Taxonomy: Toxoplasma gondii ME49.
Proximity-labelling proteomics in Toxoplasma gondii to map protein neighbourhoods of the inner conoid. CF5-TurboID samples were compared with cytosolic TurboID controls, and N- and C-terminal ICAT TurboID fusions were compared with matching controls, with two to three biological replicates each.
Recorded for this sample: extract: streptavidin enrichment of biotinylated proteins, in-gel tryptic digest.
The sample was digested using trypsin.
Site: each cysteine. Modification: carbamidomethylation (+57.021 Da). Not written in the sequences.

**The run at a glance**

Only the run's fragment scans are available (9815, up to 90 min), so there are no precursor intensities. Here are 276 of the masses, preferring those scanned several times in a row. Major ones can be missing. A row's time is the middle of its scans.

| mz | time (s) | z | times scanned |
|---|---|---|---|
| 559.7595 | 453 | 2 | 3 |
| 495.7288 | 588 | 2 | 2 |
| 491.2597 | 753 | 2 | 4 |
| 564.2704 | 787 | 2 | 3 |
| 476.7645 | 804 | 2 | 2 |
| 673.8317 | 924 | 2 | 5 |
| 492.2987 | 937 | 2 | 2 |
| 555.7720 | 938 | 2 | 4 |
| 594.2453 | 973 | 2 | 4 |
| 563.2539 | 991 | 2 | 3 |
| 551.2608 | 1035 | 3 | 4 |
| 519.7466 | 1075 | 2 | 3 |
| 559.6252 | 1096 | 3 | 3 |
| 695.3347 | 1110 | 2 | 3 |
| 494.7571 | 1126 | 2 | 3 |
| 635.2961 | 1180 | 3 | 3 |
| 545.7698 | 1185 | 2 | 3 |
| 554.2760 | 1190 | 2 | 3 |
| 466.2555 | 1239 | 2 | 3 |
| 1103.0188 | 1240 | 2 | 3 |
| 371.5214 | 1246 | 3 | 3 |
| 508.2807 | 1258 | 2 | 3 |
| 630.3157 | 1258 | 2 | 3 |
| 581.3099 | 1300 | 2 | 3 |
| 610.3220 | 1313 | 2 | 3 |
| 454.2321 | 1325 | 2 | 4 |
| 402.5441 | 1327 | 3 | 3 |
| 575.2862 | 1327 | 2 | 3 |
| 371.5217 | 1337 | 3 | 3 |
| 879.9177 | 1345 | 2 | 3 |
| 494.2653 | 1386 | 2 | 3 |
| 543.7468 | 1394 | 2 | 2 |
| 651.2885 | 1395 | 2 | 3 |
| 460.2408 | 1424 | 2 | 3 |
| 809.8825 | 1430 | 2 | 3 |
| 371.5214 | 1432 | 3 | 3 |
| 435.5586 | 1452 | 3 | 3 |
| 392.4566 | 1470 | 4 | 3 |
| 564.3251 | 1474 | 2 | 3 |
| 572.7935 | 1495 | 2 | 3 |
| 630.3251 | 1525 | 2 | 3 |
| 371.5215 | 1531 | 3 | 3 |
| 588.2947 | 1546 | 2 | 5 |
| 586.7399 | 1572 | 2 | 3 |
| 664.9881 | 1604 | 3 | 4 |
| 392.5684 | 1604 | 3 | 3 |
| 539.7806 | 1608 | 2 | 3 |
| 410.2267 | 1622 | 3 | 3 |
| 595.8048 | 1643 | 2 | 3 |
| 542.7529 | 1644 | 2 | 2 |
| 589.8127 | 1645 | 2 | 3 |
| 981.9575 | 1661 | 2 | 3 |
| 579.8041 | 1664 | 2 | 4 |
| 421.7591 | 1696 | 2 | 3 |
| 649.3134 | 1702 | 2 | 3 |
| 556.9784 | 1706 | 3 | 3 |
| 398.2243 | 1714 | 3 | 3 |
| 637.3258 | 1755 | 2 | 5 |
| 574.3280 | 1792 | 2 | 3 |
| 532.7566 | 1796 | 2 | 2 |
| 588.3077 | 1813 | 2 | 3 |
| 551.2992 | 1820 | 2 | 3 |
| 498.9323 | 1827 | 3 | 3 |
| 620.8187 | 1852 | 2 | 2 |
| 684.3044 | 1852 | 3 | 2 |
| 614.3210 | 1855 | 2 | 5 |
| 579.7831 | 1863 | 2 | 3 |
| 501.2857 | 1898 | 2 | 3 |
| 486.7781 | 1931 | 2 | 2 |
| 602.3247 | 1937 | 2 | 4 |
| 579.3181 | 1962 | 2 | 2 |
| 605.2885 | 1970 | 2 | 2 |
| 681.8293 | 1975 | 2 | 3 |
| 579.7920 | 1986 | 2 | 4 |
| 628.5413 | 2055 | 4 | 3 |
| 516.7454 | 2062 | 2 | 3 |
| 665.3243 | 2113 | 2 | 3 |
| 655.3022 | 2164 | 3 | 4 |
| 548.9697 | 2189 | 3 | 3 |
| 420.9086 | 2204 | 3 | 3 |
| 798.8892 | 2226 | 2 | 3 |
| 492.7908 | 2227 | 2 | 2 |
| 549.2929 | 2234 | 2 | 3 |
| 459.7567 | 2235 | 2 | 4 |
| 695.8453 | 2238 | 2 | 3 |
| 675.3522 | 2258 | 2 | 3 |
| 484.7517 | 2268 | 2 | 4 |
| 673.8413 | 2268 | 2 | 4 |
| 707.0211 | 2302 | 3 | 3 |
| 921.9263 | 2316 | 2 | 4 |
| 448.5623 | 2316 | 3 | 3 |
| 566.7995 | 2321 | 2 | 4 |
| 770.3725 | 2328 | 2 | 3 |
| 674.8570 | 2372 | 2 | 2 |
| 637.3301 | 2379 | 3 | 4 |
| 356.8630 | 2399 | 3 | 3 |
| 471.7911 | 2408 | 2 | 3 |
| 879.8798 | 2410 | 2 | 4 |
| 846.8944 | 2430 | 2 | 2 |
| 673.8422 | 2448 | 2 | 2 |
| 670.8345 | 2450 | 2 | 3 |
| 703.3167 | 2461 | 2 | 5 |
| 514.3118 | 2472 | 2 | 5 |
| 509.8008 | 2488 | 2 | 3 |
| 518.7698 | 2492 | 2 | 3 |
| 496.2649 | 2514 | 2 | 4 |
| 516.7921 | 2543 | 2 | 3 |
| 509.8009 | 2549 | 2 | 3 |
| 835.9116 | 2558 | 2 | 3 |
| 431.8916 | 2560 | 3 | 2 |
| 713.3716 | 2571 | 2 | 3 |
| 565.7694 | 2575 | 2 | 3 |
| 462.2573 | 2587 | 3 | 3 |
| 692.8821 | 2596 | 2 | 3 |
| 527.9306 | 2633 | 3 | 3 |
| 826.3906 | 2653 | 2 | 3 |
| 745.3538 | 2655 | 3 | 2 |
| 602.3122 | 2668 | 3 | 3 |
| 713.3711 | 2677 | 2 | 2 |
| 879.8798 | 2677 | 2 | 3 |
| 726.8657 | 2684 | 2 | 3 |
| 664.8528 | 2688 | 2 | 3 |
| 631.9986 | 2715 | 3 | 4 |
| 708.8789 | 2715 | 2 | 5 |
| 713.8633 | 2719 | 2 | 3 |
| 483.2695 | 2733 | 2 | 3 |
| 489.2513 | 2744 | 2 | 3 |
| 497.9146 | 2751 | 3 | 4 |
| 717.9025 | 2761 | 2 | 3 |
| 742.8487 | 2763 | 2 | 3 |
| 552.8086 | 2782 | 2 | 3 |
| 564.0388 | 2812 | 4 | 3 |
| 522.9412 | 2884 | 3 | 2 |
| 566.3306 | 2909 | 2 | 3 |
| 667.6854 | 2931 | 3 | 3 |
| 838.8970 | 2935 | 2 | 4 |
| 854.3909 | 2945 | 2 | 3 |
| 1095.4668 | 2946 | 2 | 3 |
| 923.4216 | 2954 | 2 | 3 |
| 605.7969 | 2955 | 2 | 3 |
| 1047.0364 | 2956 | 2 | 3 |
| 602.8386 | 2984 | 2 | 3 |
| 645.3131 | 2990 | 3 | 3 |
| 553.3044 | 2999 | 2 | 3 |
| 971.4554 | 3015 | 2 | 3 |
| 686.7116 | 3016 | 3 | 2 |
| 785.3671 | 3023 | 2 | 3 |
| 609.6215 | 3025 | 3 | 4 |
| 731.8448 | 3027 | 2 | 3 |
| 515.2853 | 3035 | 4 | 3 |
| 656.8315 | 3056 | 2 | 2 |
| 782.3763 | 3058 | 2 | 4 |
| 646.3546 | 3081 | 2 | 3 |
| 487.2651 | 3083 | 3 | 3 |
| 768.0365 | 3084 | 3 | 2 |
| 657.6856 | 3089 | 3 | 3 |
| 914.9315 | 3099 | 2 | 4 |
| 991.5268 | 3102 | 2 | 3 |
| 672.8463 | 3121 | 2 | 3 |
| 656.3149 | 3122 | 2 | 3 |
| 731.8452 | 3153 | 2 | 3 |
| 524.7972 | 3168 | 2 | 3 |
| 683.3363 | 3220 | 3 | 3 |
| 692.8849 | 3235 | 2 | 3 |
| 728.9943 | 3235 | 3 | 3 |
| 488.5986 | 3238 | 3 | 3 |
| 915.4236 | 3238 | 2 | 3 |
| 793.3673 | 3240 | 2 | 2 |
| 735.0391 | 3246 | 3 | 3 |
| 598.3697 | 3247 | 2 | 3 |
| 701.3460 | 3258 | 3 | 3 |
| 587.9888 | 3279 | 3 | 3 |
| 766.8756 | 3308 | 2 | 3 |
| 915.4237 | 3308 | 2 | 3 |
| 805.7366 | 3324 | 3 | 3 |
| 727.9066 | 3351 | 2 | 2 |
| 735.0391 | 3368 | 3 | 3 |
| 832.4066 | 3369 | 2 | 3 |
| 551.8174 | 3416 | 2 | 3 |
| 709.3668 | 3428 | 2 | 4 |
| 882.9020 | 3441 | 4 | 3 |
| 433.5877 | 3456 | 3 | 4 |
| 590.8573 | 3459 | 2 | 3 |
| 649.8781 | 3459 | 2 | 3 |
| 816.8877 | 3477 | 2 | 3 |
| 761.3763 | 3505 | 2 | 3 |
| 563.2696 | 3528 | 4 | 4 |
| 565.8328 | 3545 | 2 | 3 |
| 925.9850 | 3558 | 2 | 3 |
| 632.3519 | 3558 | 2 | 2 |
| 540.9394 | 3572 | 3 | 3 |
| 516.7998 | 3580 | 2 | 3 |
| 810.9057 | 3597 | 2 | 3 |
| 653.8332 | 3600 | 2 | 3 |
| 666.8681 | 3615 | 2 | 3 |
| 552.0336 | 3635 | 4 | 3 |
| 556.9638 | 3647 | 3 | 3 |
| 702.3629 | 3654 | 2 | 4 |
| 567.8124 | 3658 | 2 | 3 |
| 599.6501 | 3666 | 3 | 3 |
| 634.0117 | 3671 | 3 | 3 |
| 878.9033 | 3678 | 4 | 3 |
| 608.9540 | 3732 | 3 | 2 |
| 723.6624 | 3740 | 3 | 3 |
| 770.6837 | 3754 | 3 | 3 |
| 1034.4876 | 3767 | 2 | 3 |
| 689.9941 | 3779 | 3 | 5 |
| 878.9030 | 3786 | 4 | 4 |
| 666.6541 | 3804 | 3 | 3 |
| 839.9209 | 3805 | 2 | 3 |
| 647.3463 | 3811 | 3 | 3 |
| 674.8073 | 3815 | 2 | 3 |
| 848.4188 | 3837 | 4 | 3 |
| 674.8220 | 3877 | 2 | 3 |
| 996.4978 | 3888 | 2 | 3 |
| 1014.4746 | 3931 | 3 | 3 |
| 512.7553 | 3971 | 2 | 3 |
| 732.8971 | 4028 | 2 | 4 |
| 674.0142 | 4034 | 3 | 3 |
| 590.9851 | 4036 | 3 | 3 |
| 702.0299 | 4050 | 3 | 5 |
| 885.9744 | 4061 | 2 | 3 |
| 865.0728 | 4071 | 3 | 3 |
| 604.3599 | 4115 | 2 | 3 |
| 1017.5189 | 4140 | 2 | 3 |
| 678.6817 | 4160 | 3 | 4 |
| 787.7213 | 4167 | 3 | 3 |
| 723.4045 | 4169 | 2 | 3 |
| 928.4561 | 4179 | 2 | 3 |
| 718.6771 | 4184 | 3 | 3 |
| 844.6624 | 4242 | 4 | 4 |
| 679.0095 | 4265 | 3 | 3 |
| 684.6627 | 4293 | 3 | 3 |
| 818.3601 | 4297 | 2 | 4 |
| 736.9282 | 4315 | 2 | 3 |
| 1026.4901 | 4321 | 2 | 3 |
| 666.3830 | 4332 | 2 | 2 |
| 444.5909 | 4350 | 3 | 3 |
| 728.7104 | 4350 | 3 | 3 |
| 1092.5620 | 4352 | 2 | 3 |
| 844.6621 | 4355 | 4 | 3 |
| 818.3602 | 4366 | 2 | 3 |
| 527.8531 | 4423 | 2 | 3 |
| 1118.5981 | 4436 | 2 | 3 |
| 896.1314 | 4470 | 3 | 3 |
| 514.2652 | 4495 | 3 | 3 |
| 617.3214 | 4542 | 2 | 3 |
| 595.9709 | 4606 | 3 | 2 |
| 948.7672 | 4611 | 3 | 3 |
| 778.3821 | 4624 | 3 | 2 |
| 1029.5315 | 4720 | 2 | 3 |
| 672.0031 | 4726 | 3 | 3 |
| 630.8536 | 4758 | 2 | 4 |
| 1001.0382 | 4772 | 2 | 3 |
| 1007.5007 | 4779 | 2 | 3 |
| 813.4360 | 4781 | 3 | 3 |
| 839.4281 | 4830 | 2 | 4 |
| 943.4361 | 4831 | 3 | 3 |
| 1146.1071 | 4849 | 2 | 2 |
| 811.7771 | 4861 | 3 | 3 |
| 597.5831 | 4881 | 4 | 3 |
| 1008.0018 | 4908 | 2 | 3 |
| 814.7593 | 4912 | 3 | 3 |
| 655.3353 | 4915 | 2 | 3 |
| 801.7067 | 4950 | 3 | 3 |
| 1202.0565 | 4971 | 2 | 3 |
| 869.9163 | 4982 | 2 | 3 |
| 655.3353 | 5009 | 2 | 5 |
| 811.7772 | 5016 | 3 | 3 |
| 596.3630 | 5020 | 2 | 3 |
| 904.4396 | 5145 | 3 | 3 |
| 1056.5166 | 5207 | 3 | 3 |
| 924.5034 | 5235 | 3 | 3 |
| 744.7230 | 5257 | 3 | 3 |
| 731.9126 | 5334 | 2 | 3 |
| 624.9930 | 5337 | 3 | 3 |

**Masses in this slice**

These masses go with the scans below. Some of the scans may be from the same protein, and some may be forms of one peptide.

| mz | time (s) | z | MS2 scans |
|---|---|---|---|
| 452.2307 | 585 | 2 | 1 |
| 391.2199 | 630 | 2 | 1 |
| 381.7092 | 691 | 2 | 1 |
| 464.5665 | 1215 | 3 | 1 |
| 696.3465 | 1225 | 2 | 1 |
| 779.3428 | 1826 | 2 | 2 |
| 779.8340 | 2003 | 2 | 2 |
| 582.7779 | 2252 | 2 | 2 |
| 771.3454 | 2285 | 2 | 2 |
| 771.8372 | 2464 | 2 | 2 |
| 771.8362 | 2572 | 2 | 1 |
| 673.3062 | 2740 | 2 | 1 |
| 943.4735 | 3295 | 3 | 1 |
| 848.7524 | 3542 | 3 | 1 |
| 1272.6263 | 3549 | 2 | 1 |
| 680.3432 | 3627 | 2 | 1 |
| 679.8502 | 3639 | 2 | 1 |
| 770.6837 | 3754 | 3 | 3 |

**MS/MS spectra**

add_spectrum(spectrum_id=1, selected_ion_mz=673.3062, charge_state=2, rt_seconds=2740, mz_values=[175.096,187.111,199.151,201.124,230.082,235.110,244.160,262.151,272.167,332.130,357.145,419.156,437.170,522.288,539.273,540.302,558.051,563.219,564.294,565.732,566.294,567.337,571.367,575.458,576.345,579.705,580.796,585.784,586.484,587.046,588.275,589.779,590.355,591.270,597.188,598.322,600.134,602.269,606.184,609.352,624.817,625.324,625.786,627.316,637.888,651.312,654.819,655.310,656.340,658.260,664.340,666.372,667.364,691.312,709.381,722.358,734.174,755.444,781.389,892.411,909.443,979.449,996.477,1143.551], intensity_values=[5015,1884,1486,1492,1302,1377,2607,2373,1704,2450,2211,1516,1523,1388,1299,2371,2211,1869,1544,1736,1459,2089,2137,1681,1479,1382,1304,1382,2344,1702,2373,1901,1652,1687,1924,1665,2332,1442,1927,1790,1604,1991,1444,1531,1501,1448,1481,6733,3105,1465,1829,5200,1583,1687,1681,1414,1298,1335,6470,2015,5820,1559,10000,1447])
Interpretation: DSFSQDGSFLSR
Estimated probability: 90%
Annotation: 262.15 (y(2)); 332.13 (b(3)-H2O); 419.16 (b(4)-H2O); 437.17 (b(4)); 781.39 (y(7)); 892.41 (y(8)-NH3); 909.44 (y(8)); 979.45 (y(9)-NH3); 996.48 (y(9)); 1143.55 (y(10))

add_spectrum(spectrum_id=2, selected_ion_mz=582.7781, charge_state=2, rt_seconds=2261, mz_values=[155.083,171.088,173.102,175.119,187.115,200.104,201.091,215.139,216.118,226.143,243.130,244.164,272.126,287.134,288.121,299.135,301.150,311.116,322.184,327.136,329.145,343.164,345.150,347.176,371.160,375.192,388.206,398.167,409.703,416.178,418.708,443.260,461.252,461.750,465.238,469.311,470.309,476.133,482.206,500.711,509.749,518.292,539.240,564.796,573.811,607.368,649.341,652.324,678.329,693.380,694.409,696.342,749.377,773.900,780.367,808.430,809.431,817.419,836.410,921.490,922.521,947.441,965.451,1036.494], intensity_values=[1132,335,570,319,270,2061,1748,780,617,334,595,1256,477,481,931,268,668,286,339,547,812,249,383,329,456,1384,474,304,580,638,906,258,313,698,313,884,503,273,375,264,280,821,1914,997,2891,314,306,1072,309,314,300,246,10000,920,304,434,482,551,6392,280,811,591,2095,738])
Interpretation: GAAESPLGCFR
Estimated probability: 99%
Annotation: 175.12 (y(1)); 200.10 (b(3)); 272.13 (int AAE); 288.12 (int AES); 301.15 (a(4)); 322.18 (y(2)); 329.15 (b(4)); 375.19 (y(6)²⁺); 398.17 (b(5)-H2O); 409.70 (y(7)-H2O²⁺); 416.18 (b(5)); 418.71 (y(7)²⁺); 539.24 (y(4)); 652.32 (y(5)); 749.38 (y(6)); 836.41 (y(7)); 947.44 (y(8)-H2O); 965.45 (y(8)); 1036.49 (y(9))

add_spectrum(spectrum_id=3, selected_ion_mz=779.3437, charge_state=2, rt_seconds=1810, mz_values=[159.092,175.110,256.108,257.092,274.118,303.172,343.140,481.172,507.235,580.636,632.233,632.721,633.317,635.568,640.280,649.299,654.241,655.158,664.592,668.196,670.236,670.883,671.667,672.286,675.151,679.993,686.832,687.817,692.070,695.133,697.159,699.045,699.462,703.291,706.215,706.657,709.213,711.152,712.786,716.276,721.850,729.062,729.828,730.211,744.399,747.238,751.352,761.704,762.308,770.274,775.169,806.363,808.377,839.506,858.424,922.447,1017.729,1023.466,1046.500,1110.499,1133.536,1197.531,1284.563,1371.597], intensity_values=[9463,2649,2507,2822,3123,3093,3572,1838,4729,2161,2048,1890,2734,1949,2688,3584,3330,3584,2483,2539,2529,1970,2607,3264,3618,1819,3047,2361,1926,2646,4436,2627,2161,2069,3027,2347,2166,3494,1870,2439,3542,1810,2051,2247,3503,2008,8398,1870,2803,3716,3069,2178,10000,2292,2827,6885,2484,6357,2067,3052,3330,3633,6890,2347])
Interpretation: WSSSSTNGPFGM[Oxidation]QR
Estimated probability: 99%
Annotation: 159.09 (imm W); 256.11 (b(2)-H2O); 274.12 (b(2)); 343.14 (b(3)-H2O); 507.24 (y(4)); 751.35 (y(6)); 808.38 (y(7)); 858.42 (y(8)-CH4SO); 1023.47 (y(9)); 1046.50 (y(10)-CH4SO); 1110.50 (y(10)); 1133.54 (y(11)-CH4SO); 1197.53 (y(11)); 1284.56 (y(12)); 1371.60 (y(13))

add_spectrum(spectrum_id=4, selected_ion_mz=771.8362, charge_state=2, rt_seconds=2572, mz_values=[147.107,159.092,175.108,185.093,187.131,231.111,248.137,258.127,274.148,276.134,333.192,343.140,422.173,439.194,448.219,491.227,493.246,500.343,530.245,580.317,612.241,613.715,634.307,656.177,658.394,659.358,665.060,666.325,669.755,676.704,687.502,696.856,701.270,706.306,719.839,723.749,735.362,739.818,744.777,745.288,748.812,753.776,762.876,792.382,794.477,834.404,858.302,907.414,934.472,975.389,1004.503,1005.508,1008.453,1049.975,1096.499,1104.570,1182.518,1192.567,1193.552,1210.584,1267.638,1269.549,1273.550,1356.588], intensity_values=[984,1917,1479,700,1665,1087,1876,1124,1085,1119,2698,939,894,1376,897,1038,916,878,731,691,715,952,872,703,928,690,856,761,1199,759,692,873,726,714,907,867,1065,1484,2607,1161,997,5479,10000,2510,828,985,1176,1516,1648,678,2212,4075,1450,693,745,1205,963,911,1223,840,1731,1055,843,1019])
Compared with scan 3, this peptide measures about 15.02 Da lighter. Shifted by that mass: that scan's y(9) to 1008.45, y(11) to 1182.52, y(12) to 1269.55, y(13) to 1356.59.
Interpretation: WSSSSTN[Deamidated]GPFGMQR
Estimated probability: 90%
Annotation: 159.09 (imm W); 343.14 (b(3)-H2O); 735.36 (y(6)); 792.38 (y(7)); 907.41 (y(8)); 1008.45 (y(9)); 1182.52 (y(11)); 1269.55 (y(12)); 1356.59 (y(13))

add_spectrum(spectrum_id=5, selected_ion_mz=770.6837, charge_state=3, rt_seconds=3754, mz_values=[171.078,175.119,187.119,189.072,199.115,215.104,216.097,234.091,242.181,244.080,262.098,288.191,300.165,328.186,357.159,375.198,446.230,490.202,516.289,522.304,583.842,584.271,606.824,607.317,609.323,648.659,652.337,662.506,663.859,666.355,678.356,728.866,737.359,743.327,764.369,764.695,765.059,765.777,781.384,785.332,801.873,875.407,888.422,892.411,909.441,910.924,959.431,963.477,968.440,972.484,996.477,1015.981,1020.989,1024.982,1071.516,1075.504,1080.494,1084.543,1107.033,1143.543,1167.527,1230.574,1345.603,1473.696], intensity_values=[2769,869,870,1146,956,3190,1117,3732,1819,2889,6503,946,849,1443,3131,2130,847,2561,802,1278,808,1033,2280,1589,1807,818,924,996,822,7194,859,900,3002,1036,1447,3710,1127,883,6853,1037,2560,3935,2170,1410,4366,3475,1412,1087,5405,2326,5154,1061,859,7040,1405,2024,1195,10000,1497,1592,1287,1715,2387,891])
Relative to scan 1, this peptide measures about 964.43 Da heavier. Recurring here: scan 1's y(7), y(8), y(9) and y(10).
Interpretation: CTLDAFEKDSFSQDGSFLSR
Estimated probability: 99%
Annotation: 175.12 (y(1)); 216.10 (int SQ); 234.09 (a(2)); 357.16 (b(3)-H2O); 490.20 (b(4)); 522.30 (y(4)); 666.36 (y(6)); 737.36 (y(13)²⁺); 781.38 (y(7)); 801.87 (y(14)²⁺); 875.41 (y(15)²⁺); 892.41 (y(8)-NH3); 909.44 (y(8)); 910.92 (y(16)²⁺); 959.43 (y(17)-H2O²⁺); 968.44 (y(17)²⁺); 996.48 (y(9)); 1015.98 (y(18)-H2O²⁺); 1024.98 (y(18)²⁺); 1075.50 (y(19)²⁺); 1143.54 (y(10)); 1230.57 (y(11)); 1345.60 (y(12)); 1473.70 (y(13))

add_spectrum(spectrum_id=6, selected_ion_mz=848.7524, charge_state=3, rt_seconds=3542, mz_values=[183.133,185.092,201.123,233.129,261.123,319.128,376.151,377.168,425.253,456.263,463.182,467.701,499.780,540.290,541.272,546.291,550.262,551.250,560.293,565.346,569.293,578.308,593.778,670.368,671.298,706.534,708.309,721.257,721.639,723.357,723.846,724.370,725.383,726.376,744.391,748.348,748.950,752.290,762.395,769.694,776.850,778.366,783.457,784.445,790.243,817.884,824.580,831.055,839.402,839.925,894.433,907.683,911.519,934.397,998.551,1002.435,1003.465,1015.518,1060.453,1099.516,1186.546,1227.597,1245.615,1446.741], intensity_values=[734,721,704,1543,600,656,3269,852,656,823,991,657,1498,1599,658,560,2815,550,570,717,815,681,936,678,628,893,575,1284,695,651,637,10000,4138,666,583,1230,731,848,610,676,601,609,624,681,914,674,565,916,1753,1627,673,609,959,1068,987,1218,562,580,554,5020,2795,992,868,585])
Interpretation: LPITTGSLQSCSLSPYDPSPGGGPR
Estimated probability: 90%
Annotation: 376.15 (int PYD); 463.18 (int SPYD); 540.29 (y(6)); 550.26 (y(11)²⁺); 593.78 (y(12)²⁺); 724.37 (y(8)); 783.46 (b(8)); 839.40 (y(9)); 911.52 (b(9)); 998.55 (b(10)); 1099.52 (y(11)); 1186.55 (y(12)); 1227.60 (b(12)-H2O); 1245.62 (b(12))

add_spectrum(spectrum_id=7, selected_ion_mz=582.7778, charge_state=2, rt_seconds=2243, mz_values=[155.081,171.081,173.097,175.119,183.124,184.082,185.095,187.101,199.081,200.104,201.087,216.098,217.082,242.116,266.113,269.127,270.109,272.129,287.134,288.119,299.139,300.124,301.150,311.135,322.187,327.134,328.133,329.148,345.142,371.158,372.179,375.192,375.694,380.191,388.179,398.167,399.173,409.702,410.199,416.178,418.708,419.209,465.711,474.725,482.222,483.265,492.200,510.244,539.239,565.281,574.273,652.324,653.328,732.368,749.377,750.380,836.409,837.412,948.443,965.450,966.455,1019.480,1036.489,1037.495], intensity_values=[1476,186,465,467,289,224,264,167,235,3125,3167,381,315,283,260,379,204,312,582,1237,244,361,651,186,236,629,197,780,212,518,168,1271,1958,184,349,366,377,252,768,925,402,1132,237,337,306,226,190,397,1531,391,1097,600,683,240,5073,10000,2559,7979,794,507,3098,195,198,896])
Same precursor as scan 2 and at about the same time. Recurring here: that scan's y(4), y(5), y(6), y(6)²⁺, y(7), y(7)²⁺, y(8) and y(9).
Interpretation: GAAESPLGCFR
Estimated probability: 99%
Annotation: 175.12 (y(1)); 200.10 (b(3)); 270.11 (int AES-H2O); 288.12 (int AES); 301.15 (a(4)); 311.14 (b(4)-H2O); 322.19 (y(2)); 329.15 (b(4)); 375.19 (y(6)²⁺); 398.17 (b(5)-H2O); 409.70 (y(7)-H2O²⁺); 410.20 (y(7)-NH3²⁺); 416.18 (b(5)); 418.71 (y(7)²⁺); 482.22 (y(3)); 539.24 (y(4)); 652.32 (y(5)); 749.38 (y(6)); 836.41 (y(7)); 965.45 (y(8)); 1036.49 (y(9))

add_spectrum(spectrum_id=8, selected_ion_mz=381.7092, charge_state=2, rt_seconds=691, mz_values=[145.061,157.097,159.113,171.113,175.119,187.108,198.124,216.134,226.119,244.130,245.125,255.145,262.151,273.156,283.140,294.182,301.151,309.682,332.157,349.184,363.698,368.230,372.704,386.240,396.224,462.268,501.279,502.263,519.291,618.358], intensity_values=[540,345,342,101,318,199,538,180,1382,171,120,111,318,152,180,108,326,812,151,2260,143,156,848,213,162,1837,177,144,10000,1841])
Interpretation: GSVGLSSR
Estimated probability: 99%
Annotation: 145.06 (b(2)); 157.10 (int VG); 159.11 (int SV-CO); 171.11 (int GL); 175.12 (y(1)); 187.11 (int SV); 216.13 (a(3)); 226.12 (b(3)-H2O); 244.13 (b(3)); 245.13 (y(2)-NH3); 262.15 (y(2)); 273.16 (a(4)); 283.14 (b(4)-H2O); 301.15 (b(4)); 309.68 (y(6)²⁺); 332.16 (y(3)-NH3); 349.18 (y(3)); 372.70 (p-H2O²⁺); 396.22 (b(5)-H2O); 462.27 (y(4)); 501.28 (y(5)-H2O); 502.26 (y(5)-NH3); 519.29 (y(5)); 618.36 (y(6))

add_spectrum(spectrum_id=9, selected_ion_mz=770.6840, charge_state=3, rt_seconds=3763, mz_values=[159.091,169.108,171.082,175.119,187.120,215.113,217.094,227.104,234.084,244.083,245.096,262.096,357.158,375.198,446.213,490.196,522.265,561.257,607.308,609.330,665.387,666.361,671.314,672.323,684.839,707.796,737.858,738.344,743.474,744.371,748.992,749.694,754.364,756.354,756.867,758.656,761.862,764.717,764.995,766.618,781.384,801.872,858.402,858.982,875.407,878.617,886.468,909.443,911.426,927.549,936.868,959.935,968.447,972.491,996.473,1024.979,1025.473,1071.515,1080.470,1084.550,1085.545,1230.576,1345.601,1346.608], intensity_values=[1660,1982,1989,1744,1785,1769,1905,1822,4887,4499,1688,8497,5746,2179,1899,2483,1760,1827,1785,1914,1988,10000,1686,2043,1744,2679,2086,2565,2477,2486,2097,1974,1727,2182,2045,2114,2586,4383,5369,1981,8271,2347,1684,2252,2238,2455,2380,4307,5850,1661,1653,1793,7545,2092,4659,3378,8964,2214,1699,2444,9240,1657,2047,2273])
Same precursor as scan 5 and at about the same time. The peaks in common include scan 5's y(8), y(9), y(11), y(12), y(14)²⁺, y(15)²⁺, y(17)²⁺ and y(18)²⁺.
Interpretation: CTLDAFEKDSFSQDGSFLSR
Estimated probability: 99%
Annotation: 175.12 (y(1)); 357.16 (b(3)-H2O); 490.20 (b(4)); 609.33 (y(5)); 666.36 (y(6)); 781.38 (y(7)); 801.87 (y(14)²⁺); 875.41 (y(15)²⁺); 909.44 (y(8)); 959.94 (y(17)-NH3²⁺); 968.45 (y(17)²⁺); 996.47 (y(9)); 1024.98 (y(18)²⁺); 1080.47 (b(9)); 1230.58 (y(11)); 1345.60 (y(12)); 1346.61 (y(12)+i)

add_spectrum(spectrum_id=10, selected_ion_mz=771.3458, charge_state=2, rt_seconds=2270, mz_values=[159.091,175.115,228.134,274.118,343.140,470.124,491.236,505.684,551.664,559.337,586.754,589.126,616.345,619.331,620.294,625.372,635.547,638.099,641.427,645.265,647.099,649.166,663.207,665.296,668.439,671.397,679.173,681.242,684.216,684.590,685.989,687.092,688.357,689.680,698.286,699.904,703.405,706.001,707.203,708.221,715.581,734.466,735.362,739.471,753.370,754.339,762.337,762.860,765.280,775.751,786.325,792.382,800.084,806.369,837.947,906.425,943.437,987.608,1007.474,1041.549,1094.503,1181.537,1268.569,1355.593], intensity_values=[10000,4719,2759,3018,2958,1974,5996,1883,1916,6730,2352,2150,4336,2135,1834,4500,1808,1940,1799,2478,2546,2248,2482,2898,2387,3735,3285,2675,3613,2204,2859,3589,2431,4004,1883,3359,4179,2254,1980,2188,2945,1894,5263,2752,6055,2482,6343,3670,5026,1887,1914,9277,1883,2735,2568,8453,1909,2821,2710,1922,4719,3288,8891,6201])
Relative to scan 4, the neutral mass is about 0.98 Da lighter. Shared peaks include scan 4's y(6) and y(7). Moved by the same mass: scan 4's y(8) to 906.43, y(9) to 1007.47, y(11) to 1181.54, y(12) to 1268.57, y(13) to 1355.59.
Interpretation: WSSSSTNGPFGMQR
Estimated probability: 99%
Annotation: 159.09 (imm W); 274.12 (b(2)); 343.14 (b(3)-H2O); 491.24 (y(4)); 735.36 (y(6)); 762.34 (p-H2O²⁺); 792.38 (y(7)); 906.43 (y(8)); 1007.47 (y(9)); 1094.50 (y(10)); 1181.54 (y(11)); 1268.57 (y(12)); 1355.59 (y(13))

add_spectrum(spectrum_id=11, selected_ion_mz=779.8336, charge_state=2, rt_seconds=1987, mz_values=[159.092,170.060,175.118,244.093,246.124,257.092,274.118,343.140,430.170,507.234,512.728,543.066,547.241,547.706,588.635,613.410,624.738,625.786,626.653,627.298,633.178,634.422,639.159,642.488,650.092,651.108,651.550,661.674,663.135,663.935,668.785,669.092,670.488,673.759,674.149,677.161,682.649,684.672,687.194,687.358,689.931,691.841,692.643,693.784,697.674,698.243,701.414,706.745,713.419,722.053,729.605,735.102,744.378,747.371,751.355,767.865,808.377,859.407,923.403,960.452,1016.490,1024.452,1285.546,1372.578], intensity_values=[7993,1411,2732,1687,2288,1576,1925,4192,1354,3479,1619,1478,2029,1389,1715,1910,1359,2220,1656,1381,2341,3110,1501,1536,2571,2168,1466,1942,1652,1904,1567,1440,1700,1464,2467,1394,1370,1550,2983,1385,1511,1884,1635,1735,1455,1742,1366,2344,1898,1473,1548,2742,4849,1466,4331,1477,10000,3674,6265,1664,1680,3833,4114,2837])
Compared with scan 3, the neutral mass is about 0.98 Da heavier. Shared peaks include scan 3's b(2), y(4), y(6) and y(7). Shifted by that mass: that scan's y(9) to 1024.45, y(12) to 1285.55, y(13) to 1372.58.
Interpretation: WSSSSTN[Deamidated]GPFGM[Oxidation]QR
Estimated probability: 99%
Annotation: 159.09 (imm W); 175.12 (y(1)); 246.12 (a(2)); 274.12 (b(2)); 343.14 (b(3)-H2O); 430.17 (b(4)-H2O); 507.23 (y(4)); 512.73 (y(9)²⁺); 547.24 (y(10)-H2O²⁺); 687.36 (y(6)-CH4SO); 744.38 (y(7)-CH4SO); 751.36 (y(6)); 808.38 (y(7)); 859.41 (y(8)-CH4SO); 923.40 (y(8)); 960.45 (y(9)-CH4SO); 1024.45 (y(9)); 1285.55 (y(12)); 1372.58 (y(13))

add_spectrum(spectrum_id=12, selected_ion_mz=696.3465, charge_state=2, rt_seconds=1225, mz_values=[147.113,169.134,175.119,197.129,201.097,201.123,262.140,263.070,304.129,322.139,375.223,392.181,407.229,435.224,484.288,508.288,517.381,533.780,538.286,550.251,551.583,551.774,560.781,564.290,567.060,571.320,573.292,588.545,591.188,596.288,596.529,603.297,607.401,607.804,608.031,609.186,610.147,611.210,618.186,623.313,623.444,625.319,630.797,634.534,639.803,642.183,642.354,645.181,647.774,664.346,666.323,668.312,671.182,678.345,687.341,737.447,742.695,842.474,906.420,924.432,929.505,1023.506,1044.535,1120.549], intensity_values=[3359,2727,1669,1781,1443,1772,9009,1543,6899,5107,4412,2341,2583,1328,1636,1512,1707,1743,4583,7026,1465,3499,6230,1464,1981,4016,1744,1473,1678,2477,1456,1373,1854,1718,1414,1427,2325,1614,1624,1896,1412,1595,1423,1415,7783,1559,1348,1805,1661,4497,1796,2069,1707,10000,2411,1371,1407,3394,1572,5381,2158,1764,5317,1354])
Interpretation: LSM[Oxidation]DSSLASHSLK
Estimated probability: 99%
Annotation: 147.11 (y(1)); 201.12 (b(2)); 484.29 (y(4)); 564.29 (y(11)-CH4SO²⁺); 571.32 (y(5)); 596.29 (y(11)²⁺); 607.80 (y(12)-CH4SO²⁺); 630.80 (y(12)-H2O²⁺); 639.80 (y(12)²⁺); 642.35 (y(6)); 664.35 (p-CH4SO²⁺); 687.34 (p-H2O²⁺); 842.47 (y(8)); 929.51 (y(9)); 1044.54 (y(10))

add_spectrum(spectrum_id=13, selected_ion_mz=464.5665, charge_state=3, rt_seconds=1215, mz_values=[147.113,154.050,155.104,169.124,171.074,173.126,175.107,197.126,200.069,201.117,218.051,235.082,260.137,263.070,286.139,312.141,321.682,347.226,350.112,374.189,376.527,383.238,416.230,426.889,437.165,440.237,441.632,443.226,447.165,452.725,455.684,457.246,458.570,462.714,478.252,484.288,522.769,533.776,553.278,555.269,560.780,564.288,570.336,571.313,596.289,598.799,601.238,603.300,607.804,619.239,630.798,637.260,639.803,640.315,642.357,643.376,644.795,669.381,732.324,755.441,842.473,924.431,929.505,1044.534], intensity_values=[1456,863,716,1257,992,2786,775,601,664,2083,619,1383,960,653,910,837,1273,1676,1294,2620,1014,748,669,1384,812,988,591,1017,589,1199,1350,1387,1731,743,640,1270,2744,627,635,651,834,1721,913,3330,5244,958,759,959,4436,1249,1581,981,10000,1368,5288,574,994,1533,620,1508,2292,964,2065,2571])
The same neutral mass as scan 12, at another charge and at about the same time. Recurring here: that scan's y(1), y(4), y(6), y(8), y(9), y(10), y(11)²⁺ and y(12)²⁺.
Interpretation: LSM[Oxidation]DSSLASHSLK
Estimated probability: 99%
Annotation: 147.11 (y(1)); 173.13 (a(2)); 263.07 (int M[Oxidation]D); 321.68 (y(6)²⁺); 347.23 (y(3)); 484.29 (y(4)); 522.77 (y(10)²⁺); 564.29 (y(11)-CH4SO²⁺); 596.29 (y(11)²⁺); 607.80 (y(12)-CH4SO²⁺); 619.24 (b(6)-H2O); 630.80 (y(12)-H2O²⁺); 639.80 (y(12)²⁺); 642.36 (y(6)); 732.32 (b(7)-H2O); 755.44 (y(7)); 842.47 (y(8)); 929.51 (y(9)); 1044.53 (y(10))

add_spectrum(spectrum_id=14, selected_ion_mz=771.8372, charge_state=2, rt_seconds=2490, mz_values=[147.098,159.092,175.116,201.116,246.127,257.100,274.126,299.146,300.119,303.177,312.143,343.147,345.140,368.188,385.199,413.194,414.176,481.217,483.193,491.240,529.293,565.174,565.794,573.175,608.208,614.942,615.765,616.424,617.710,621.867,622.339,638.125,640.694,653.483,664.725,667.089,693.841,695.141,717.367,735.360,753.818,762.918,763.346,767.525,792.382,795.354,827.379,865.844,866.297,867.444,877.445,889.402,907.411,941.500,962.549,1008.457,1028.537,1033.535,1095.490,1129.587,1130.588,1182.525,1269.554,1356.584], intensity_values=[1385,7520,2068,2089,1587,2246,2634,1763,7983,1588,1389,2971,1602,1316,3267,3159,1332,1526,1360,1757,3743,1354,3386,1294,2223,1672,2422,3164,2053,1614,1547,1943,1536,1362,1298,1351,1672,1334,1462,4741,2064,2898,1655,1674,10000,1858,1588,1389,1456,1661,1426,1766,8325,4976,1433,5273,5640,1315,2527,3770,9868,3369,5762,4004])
The same precursor as scan 4. The peaks in common include that scan's y(6), y(7), y(8), y(9), y(11), y(12) and y(13).
Interpretation: WSSSSTN[Deamidated]GPFGMQR
Estimated probability: 99%
Annotation: 159.09 (imm W); 246.13 (a(2)); 303.18 (y(2)); 491.24 (y(4)); 735.36 (y(6)); 792.38 (y(7)); 907.41 (y(8)); 1008.46 (y(9)); 1095.49 (y(10)); 1182.53 (y(11)); 1269.55 (y(12)); 1356.58 (y(13))

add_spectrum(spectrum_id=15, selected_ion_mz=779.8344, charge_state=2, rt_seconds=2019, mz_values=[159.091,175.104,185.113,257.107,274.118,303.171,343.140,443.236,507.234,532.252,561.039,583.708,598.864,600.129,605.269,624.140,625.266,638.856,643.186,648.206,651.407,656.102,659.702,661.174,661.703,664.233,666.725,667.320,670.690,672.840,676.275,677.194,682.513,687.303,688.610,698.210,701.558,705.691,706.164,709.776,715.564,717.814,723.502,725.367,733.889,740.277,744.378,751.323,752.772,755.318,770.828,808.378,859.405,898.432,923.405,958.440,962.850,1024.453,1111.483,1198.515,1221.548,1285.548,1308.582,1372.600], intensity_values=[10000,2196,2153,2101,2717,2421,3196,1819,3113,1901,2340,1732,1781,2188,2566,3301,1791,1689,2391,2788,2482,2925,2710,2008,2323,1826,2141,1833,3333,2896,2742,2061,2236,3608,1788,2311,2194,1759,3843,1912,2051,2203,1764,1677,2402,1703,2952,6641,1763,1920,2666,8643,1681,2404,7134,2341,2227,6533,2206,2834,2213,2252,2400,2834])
Same precursor as scan 11. The peaks in common include scan 11's b(2), y(4), y(7), y(8), y(9) and y(12).
Interpretation: WSSSSTN[Deamidated]GPFGM[Oxidation]QR
Estimated probability: 99%
Annotation: 159.09 (imm W); 274.12 (b(2)); 343.14 (b(3)-H2O); 443.24 (y(4)-CH4SO); 507.23 (y(4)); 744.38 (y(7)-CH4SO); 770.83 (p-H2O²⁺); 808.38 (y(7)); 859.41 (y(8)-CH4SO); 923.41 (y(8)); 1024.45 (y(9)); 1111.48 (y(10)); 1198.52 (y(11)); 1221.55 (y(12)-CH4SO); 1285.55 (y(12)); 1308.58 (y(13)-CH4SO)

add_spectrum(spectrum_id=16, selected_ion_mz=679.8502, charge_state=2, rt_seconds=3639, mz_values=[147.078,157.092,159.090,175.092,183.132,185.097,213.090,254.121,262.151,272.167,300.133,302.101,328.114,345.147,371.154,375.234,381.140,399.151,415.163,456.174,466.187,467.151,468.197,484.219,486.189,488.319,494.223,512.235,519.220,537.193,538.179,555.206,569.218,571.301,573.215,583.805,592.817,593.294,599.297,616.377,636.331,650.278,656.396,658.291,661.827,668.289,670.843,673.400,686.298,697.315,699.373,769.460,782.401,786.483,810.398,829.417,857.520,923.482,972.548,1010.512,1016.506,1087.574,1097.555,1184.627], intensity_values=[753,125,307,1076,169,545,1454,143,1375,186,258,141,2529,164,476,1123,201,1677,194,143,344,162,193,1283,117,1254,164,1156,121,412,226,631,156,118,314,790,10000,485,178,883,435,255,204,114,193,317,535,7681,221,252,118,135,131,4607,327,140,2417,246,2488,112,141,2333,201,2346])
Interpretation: SSPDDALGQLLSR
Estimated probability: 99%
Annotation: 147.08 (a(2)); 262.15 (y(2)); 302.10 (int DDA); 328.11 (int PDD); 375.23 (y(3)); 399.15 (int PDDA); 488.32 (y(4)); 512.24 (int PDDAL); 555.21 (b(6)-H2O); 573.22 (b(6)); 592.82 (y(11)²⁺); 616.38 (y(5)); 636.33 (y(12)²⁺); 668.29 (b(7)-H2O); 670.84 (p-H2O²⁺); 673.40 (y(6)); 686.30 (b(7)); 769.46 (y(7)-NH3); 786.48 (y(7)); 857.52 (y(8)); 972.55 (y(9)); 1087.57 (y(10)); 1097.56 (b(11)); 1184.63 (y(11))

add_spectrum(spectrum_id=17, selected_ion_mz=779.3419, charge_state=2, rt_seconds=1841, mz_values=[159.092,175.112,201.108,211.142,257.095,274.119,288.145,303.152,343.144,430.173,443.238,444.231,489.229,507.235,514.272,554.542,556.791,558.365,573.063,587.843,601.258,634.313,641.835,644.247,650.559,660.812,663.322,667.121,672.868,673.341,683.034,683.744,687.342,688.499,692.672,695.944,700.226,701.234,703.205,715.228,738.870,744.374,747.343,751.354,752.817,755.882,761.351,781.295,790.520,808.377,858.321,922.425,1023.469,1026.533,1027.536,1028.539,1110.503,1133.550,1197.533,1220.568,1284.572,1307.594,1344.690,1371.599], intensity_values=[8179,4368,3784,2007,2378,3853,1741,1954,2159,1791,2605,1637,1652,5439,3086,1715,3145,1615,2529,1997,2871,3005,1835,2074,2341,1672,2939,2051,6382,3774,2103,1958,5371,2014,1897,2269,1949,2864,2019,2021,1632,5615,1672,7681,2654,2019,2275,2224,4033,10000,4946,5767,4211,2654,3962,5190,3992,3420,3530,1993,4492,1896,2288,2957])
Same precursor as scan 3. Recurring here: scan 3's y(4), y(6), y(7), y(9), y(10), y(11), y(12) and y(13).
Interpretation: WSSSSTNGPFGM[Oxidation]QR
Estimated probability: 99%
Annotation: 159.09 (imm W); 274.12 (b(2)); 343.14 (b(3)-H2O); 430.17 (b(4)-H2O); 443.24 (y(4)-CH4SO); 507.24 (y(4)); 747.34 (p-CH4SO²⁺); 751.35 (y(6)); 808.38 (y(7)); 922.43 (y(8)); 1023.47 (y(9)); 1110.50 (y(10)); 1197.53 (y(11)); 1220.57 (y(12)-CH4SO); 1284.57 (y(12)); 1307.59 (y(13)-CH4SO); 1371.60 (y(13))

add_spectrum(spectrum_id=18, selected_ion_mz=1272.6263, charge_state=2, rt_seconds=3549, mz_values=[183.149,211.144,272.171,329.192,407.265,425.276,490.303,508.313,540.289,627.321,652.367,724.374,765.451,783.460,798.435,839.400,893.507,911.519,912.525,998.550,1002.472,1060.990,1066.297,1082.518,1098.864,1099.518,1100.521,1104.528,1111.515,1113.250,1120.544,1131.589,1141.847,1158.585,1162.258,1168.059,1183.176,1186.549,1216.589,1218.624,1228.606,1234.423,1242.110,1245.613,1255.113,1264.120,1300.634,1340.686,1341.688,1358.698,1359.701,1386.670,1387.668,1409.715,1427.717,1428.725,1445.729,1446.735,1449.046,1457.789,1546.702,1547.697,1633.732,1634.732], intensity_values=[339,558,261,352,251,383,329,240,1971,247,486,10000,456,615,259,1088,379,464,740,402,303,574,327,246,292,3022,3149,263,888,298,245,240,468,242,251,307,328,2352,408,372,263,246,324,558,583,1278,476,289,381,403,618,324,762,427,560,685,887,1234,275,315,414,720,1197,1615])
Same neutral mass as scan 6, in a different charge state and at about the same time. The peaks in common include scan 6's b(9), b(10), b(12), y(6), y(8), y(9), y(11) and y(12).
Interpretation: LPITTGSLQSCSLSPYDPSPGGGPR
Estimated probability: 98%
Annotation: 183.15 (a(2)); 211.14 (b(2)); 272.17 (y(2)); 329.19 (y(3)); 407.27 (b(4)-H2O); 425.28 (b(4)); 508.31 (b(5)-H2O); 540.29 (y(6)); 627.32 (y(7)); 652.37 (b(7)-H2O); 724.37 (y(8)); 765.45 (b(8)-H2O); 783.46 (b(8)); 839.40 (y(9)); 893.51 (b(9)-H2O); 911.52 (b(9)); 998.55 (b(10)); 1002.47 (y(10)); 1099.52 (y(11)); 1100.52 (y(11)+i); 1158.59 (b(11)); 1186.55 (y(12)); 1245.61 (b(12)); 1264.12 (p-NH3²⁺); 1340.69 (b(13)-H2O); 1341.69 (b(13)-H2O+i); 1358.70 (b(13)); 1359.70 (b(13)+i); 1386.67 (y(14)); 1427.72 (b(14)-H2O); 1428.73 (b(14)-H2O+i); 1445.73 (b(14)); 1446.74 (b(14)+i); 1546.70 (y(15)); 1547.70 (y(15)+i); 1633.73 (y(16)); 1634.73 (y(16)+i)

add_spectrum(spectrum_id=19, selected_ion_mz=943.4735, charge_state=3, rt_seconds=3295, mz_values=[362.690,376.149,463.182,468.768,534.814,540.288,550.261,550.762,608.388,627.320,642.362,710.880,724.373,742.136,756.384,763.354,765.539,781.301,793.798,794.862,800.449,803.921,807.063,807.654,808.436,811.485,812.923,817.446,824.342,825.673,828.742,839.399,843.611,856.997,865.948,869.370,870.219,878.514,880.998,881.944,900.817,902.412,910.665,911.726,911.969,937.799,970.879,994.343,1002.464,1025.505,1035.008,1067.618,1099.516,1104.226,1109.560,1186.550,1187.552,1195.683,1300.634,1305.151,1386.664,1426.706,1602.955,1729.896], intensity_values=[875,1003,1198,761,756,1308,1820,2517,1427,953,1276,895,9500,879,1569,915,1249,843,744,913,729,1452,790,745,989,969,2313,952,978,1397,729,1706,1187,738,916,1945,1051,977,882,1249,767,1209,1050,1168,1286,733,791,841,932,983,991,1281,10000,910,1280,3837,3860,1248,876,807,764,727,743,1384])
Compared with scan 18, this peptide measures about 284.16 Da heavier. The peaks in common include scan 18's y(6), y(7), y(8), y(9), y(10), y(11), y(12) and y(14). Moved by the same mass: scan 18's b(8) to 1067.62 (b(11) here), b(9) to 1195.68 (b(12) here), b(14) to 1729.90 (b(17) here).
Interpretation: GARLPITTGSLQSCSLSPYDPSPGGGPR
Estimated probability: 90%
Annotation: 362.69 (y(8)²⁺); 376.15 (int PYD); 463.18 (int SPYD); 468.77 (b(10)-H2O²⁺); 540.29 (y(6)); 550.26 (y(11)²⁺); 608.39 (b(6)); 627.32 (y(7)); 724.37 (y(8)); 756.38 (b(15)-H2O²⁺); 812.92 (b(16)-H2O²⁺); 839.40 (y(9)); 937.80 (p-NH3³⁺); 1002.46 (y(10)); 1067.62 (b(11)); 1099.52 (y(11)); 1186.55 (y(12)); 1187.55 (y(12)+i); 1195.68 (b(12)); 1386.66 (y(14)); 1729.90 (b(17))

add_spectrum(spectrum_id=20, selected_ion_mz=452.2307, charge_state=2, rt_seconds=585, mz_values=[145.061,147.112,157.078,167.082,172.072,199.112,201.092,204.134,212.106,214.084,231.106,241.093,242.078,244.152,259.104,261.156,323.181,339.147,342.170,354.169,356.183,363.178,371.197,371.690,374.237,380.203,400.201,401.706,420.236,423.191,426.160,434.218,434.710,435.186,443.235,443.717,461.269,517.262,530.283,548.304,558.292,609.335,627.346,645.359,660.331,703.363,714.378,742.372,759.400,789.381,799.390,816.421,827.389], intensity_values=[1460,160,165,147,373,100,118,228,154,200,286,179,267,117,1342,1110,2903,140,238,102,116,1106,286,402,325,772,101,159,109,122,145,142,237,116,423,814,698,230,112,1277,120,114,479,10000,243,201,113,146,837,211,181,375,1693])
Interpretation: SGNPSSLGGK
Estimated probability: 99%
Annotation: 145.06 (b(2)); 147.11 (y(1)); 172.07 (int GN); 204.13 (y(2)); 231.11 (a(3)); 241.09 (b(3)-H2O); 242.08 (b(3)-NH3); 259.10 (b(3)); 261.16 (y(3)); 323.18 (y(7)²⁺); 371.20 (y(8)-H2O²⁺); 371.69 (y(8)-NH3²⁺); 374.24 (y(4)); 380.20 (y(8)²⁺); 400.20 (y(9)-NH3²⁺); 426.16 (b(5)-NH3); 443.72 (p-NH3²⁺); 461.27 (y(5)); 548.30 (y(6)); 627.35 (y(7)-H2O); 645.36 (y(7)); 742.37 (y(8)-NH3); 759.40 (y(8)); 799.39 (y(9)-NH3); 816.42 (y(9))

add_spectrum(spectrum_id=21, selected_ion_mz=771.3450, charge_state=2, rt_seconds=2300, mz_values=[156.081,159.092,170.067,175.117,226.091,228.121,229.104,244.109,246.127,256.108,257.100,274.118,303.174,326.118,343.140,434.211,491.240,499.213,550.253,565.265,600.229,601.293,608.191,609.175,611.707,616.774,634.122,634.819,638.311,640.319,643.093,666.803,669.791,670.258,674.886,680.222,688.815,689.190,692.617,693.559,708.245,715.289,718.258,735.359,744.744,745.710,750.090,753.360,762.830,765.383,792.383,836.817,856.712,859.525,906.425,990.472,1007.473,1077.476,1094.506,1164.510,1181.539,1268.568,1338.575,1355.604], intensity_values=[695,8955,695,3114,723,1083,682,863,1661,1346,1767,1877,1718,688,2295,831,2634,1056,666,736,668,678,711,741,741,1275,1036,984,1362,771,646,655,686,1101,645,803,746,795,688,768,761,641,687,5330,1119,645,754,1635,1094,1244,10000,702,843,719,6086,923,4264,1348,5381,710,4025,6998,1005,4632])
The same precursor as scan 10. Shared peaks include scan 10's y(6), y(7), y(8), y(9), y(10), y(11), y(12) and y(13).
Interpretation: WSSSSTNGPFGMQR
Estimated probability: 99%
Annotation: 159.09 (imm W); 175.12 (y(1)); 246.13 (a(2)); 256.11 (b(2)-H2O); 274.12 (b(2)); 303.17 (y(2)); 343.14 (b(3)-H2O); 434.21 (y(3)); 491.24 (y(4)); 638.31 (y(5)); 669.79 (y(13)-NH3²⁺); 735.36 (y(6)); 762.83 (p-NH3²⁺); 792.38 (y(7)); 906.43 (y(8)); 1007.47 (y(9)); 1077.48 (y(10)-NH3); 1094.51 (y(10)); 1164.51 (y(11)-NH3); 1181.54 (y(11)); 1268.57 (y(12)); 1338.58 (y(13)-NH3); 1355.60 (y(13))

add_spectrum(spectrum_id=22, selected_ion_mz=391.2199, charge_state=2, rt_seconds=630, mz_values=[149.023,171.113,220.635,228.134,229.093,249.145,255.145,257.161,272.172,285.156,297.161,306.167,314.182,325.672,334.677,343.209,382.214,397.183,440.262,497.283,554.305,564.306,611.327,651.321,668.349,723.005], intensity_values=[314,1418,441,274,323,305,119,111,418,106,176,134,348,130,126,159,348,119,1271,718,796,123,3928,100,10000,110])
Interpretation: IGGGGPAPR
Estimated probability: 99%
Annotation: 171.11 (b(2)); 220.64 (y(4)²⁺); 228.13 (b(3)); 229.09 (int GGGG); 249.15 (y(5)²⁺); 255.15 (y(2)-NH3); 257.16 (a(4)); 272.17 (y(2)); 285.16 (b(4)); 306.17 (y(7)²⁺); 334.68 (y(8)²⁺); 343.21 (y(3)); 382.21 (p-H2O²⁺); 440.26 (y(4)); 497.28 (y(5)); 554.31 (y(6)); 611.33 (y(7)); 651.32 (y(8)-NH3); 668.35 (y(8))

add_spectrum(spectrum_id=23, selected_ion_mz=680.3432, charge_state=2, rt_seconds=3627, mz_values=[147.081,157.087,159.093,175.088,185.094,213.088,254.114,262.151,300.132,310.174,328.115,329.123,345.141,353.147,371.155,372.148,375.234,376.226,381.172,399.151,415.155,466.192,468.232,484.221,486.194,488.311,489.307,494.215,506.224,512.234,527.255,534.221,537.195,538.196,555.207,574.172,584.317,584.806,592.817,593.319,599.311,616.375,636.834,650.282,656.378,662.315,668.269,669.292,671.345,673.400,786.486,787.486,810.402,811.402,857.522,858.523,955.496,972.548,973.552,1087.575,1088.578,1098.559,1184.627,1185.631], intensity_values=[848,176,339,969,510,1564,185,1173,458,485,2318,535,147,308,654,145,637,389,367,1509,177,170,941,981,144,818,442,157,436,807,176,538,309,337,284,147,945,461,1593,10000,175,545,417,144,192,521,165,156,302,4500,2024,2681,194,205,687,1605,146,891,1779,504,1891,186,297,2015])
Interpretation: unknown

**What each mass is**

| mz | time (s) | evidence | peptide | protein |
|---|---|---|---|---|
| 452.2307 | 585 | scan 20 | SGNPSSLGGK | AP2XI2 |
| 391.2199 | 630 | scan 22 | IGGGGPAPR | AP2XI2 |
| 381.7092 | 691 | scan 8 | GSVGLSSR | AP2XI2 |
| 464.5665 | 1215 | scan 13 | LSM[Oxidation]DSSLASHSLK | AP2XI2 |
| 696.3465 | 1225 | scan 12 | LSM[Oxidation]DSSLASHSLK | AP2XI2 |
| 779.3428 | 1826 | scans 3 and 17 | WSSSSTNGPFGM[Oxidation]QR | AP2XI2 |
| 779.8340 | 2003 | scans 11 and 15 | WSSSSTN[Deamidated]GPFGM[Oxidation]QR | AP2XI2 |
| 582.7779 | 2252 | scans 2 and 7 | GAAESPLGCFR | AP2XI2 |
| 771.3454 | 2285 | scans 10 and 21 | WSSSSTNGPFGMQR | AP2XI2 |
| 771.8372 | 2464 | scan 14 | WSSSSTN[Deamidated]GPFGMQR | AP2XI2 |
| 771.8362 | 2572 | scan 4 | WSSSSTN[Deamidated]GPFGMQR | AP2XI2 |
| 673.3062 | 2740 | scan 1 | DSFSQDGSFLSR | AP2XI2 |
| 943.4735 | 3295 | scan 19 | GARLPITTGSLQSCSLSPYDPSPGGGPR | AP2XI2 |
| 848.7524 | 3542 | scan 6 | LPITTGSLQSCSLSPYDPSPGGGPR | AP2XI2 |
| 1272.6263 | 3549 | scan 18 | LPITTGSLQSCSLSPYDPSPGGGPR | AP2XI2 |
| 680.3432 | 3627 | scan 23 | unlabelled | - |
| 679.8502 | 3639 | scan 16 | SSPDDALGQLLSR | AP2XI2 |
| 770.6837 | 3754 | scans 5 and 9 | CTLDAFEKDSFSQDGSFLSR | AP2XI2 |

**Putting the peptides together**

- Scans 1, 2, 3, 4, 5, 6, 7, 8, 9, 10, 11, 12, 13, 14, 15, 16, 17, 18, 19, 20, 21 and 22: 11 peptides of AP2 domain transcription factor AP2XI-2 (AP2XI2, A0A125YJB8). These scans cover residues 1357-1380, 1389-1402 and 1437-1524 of its 2243 residues.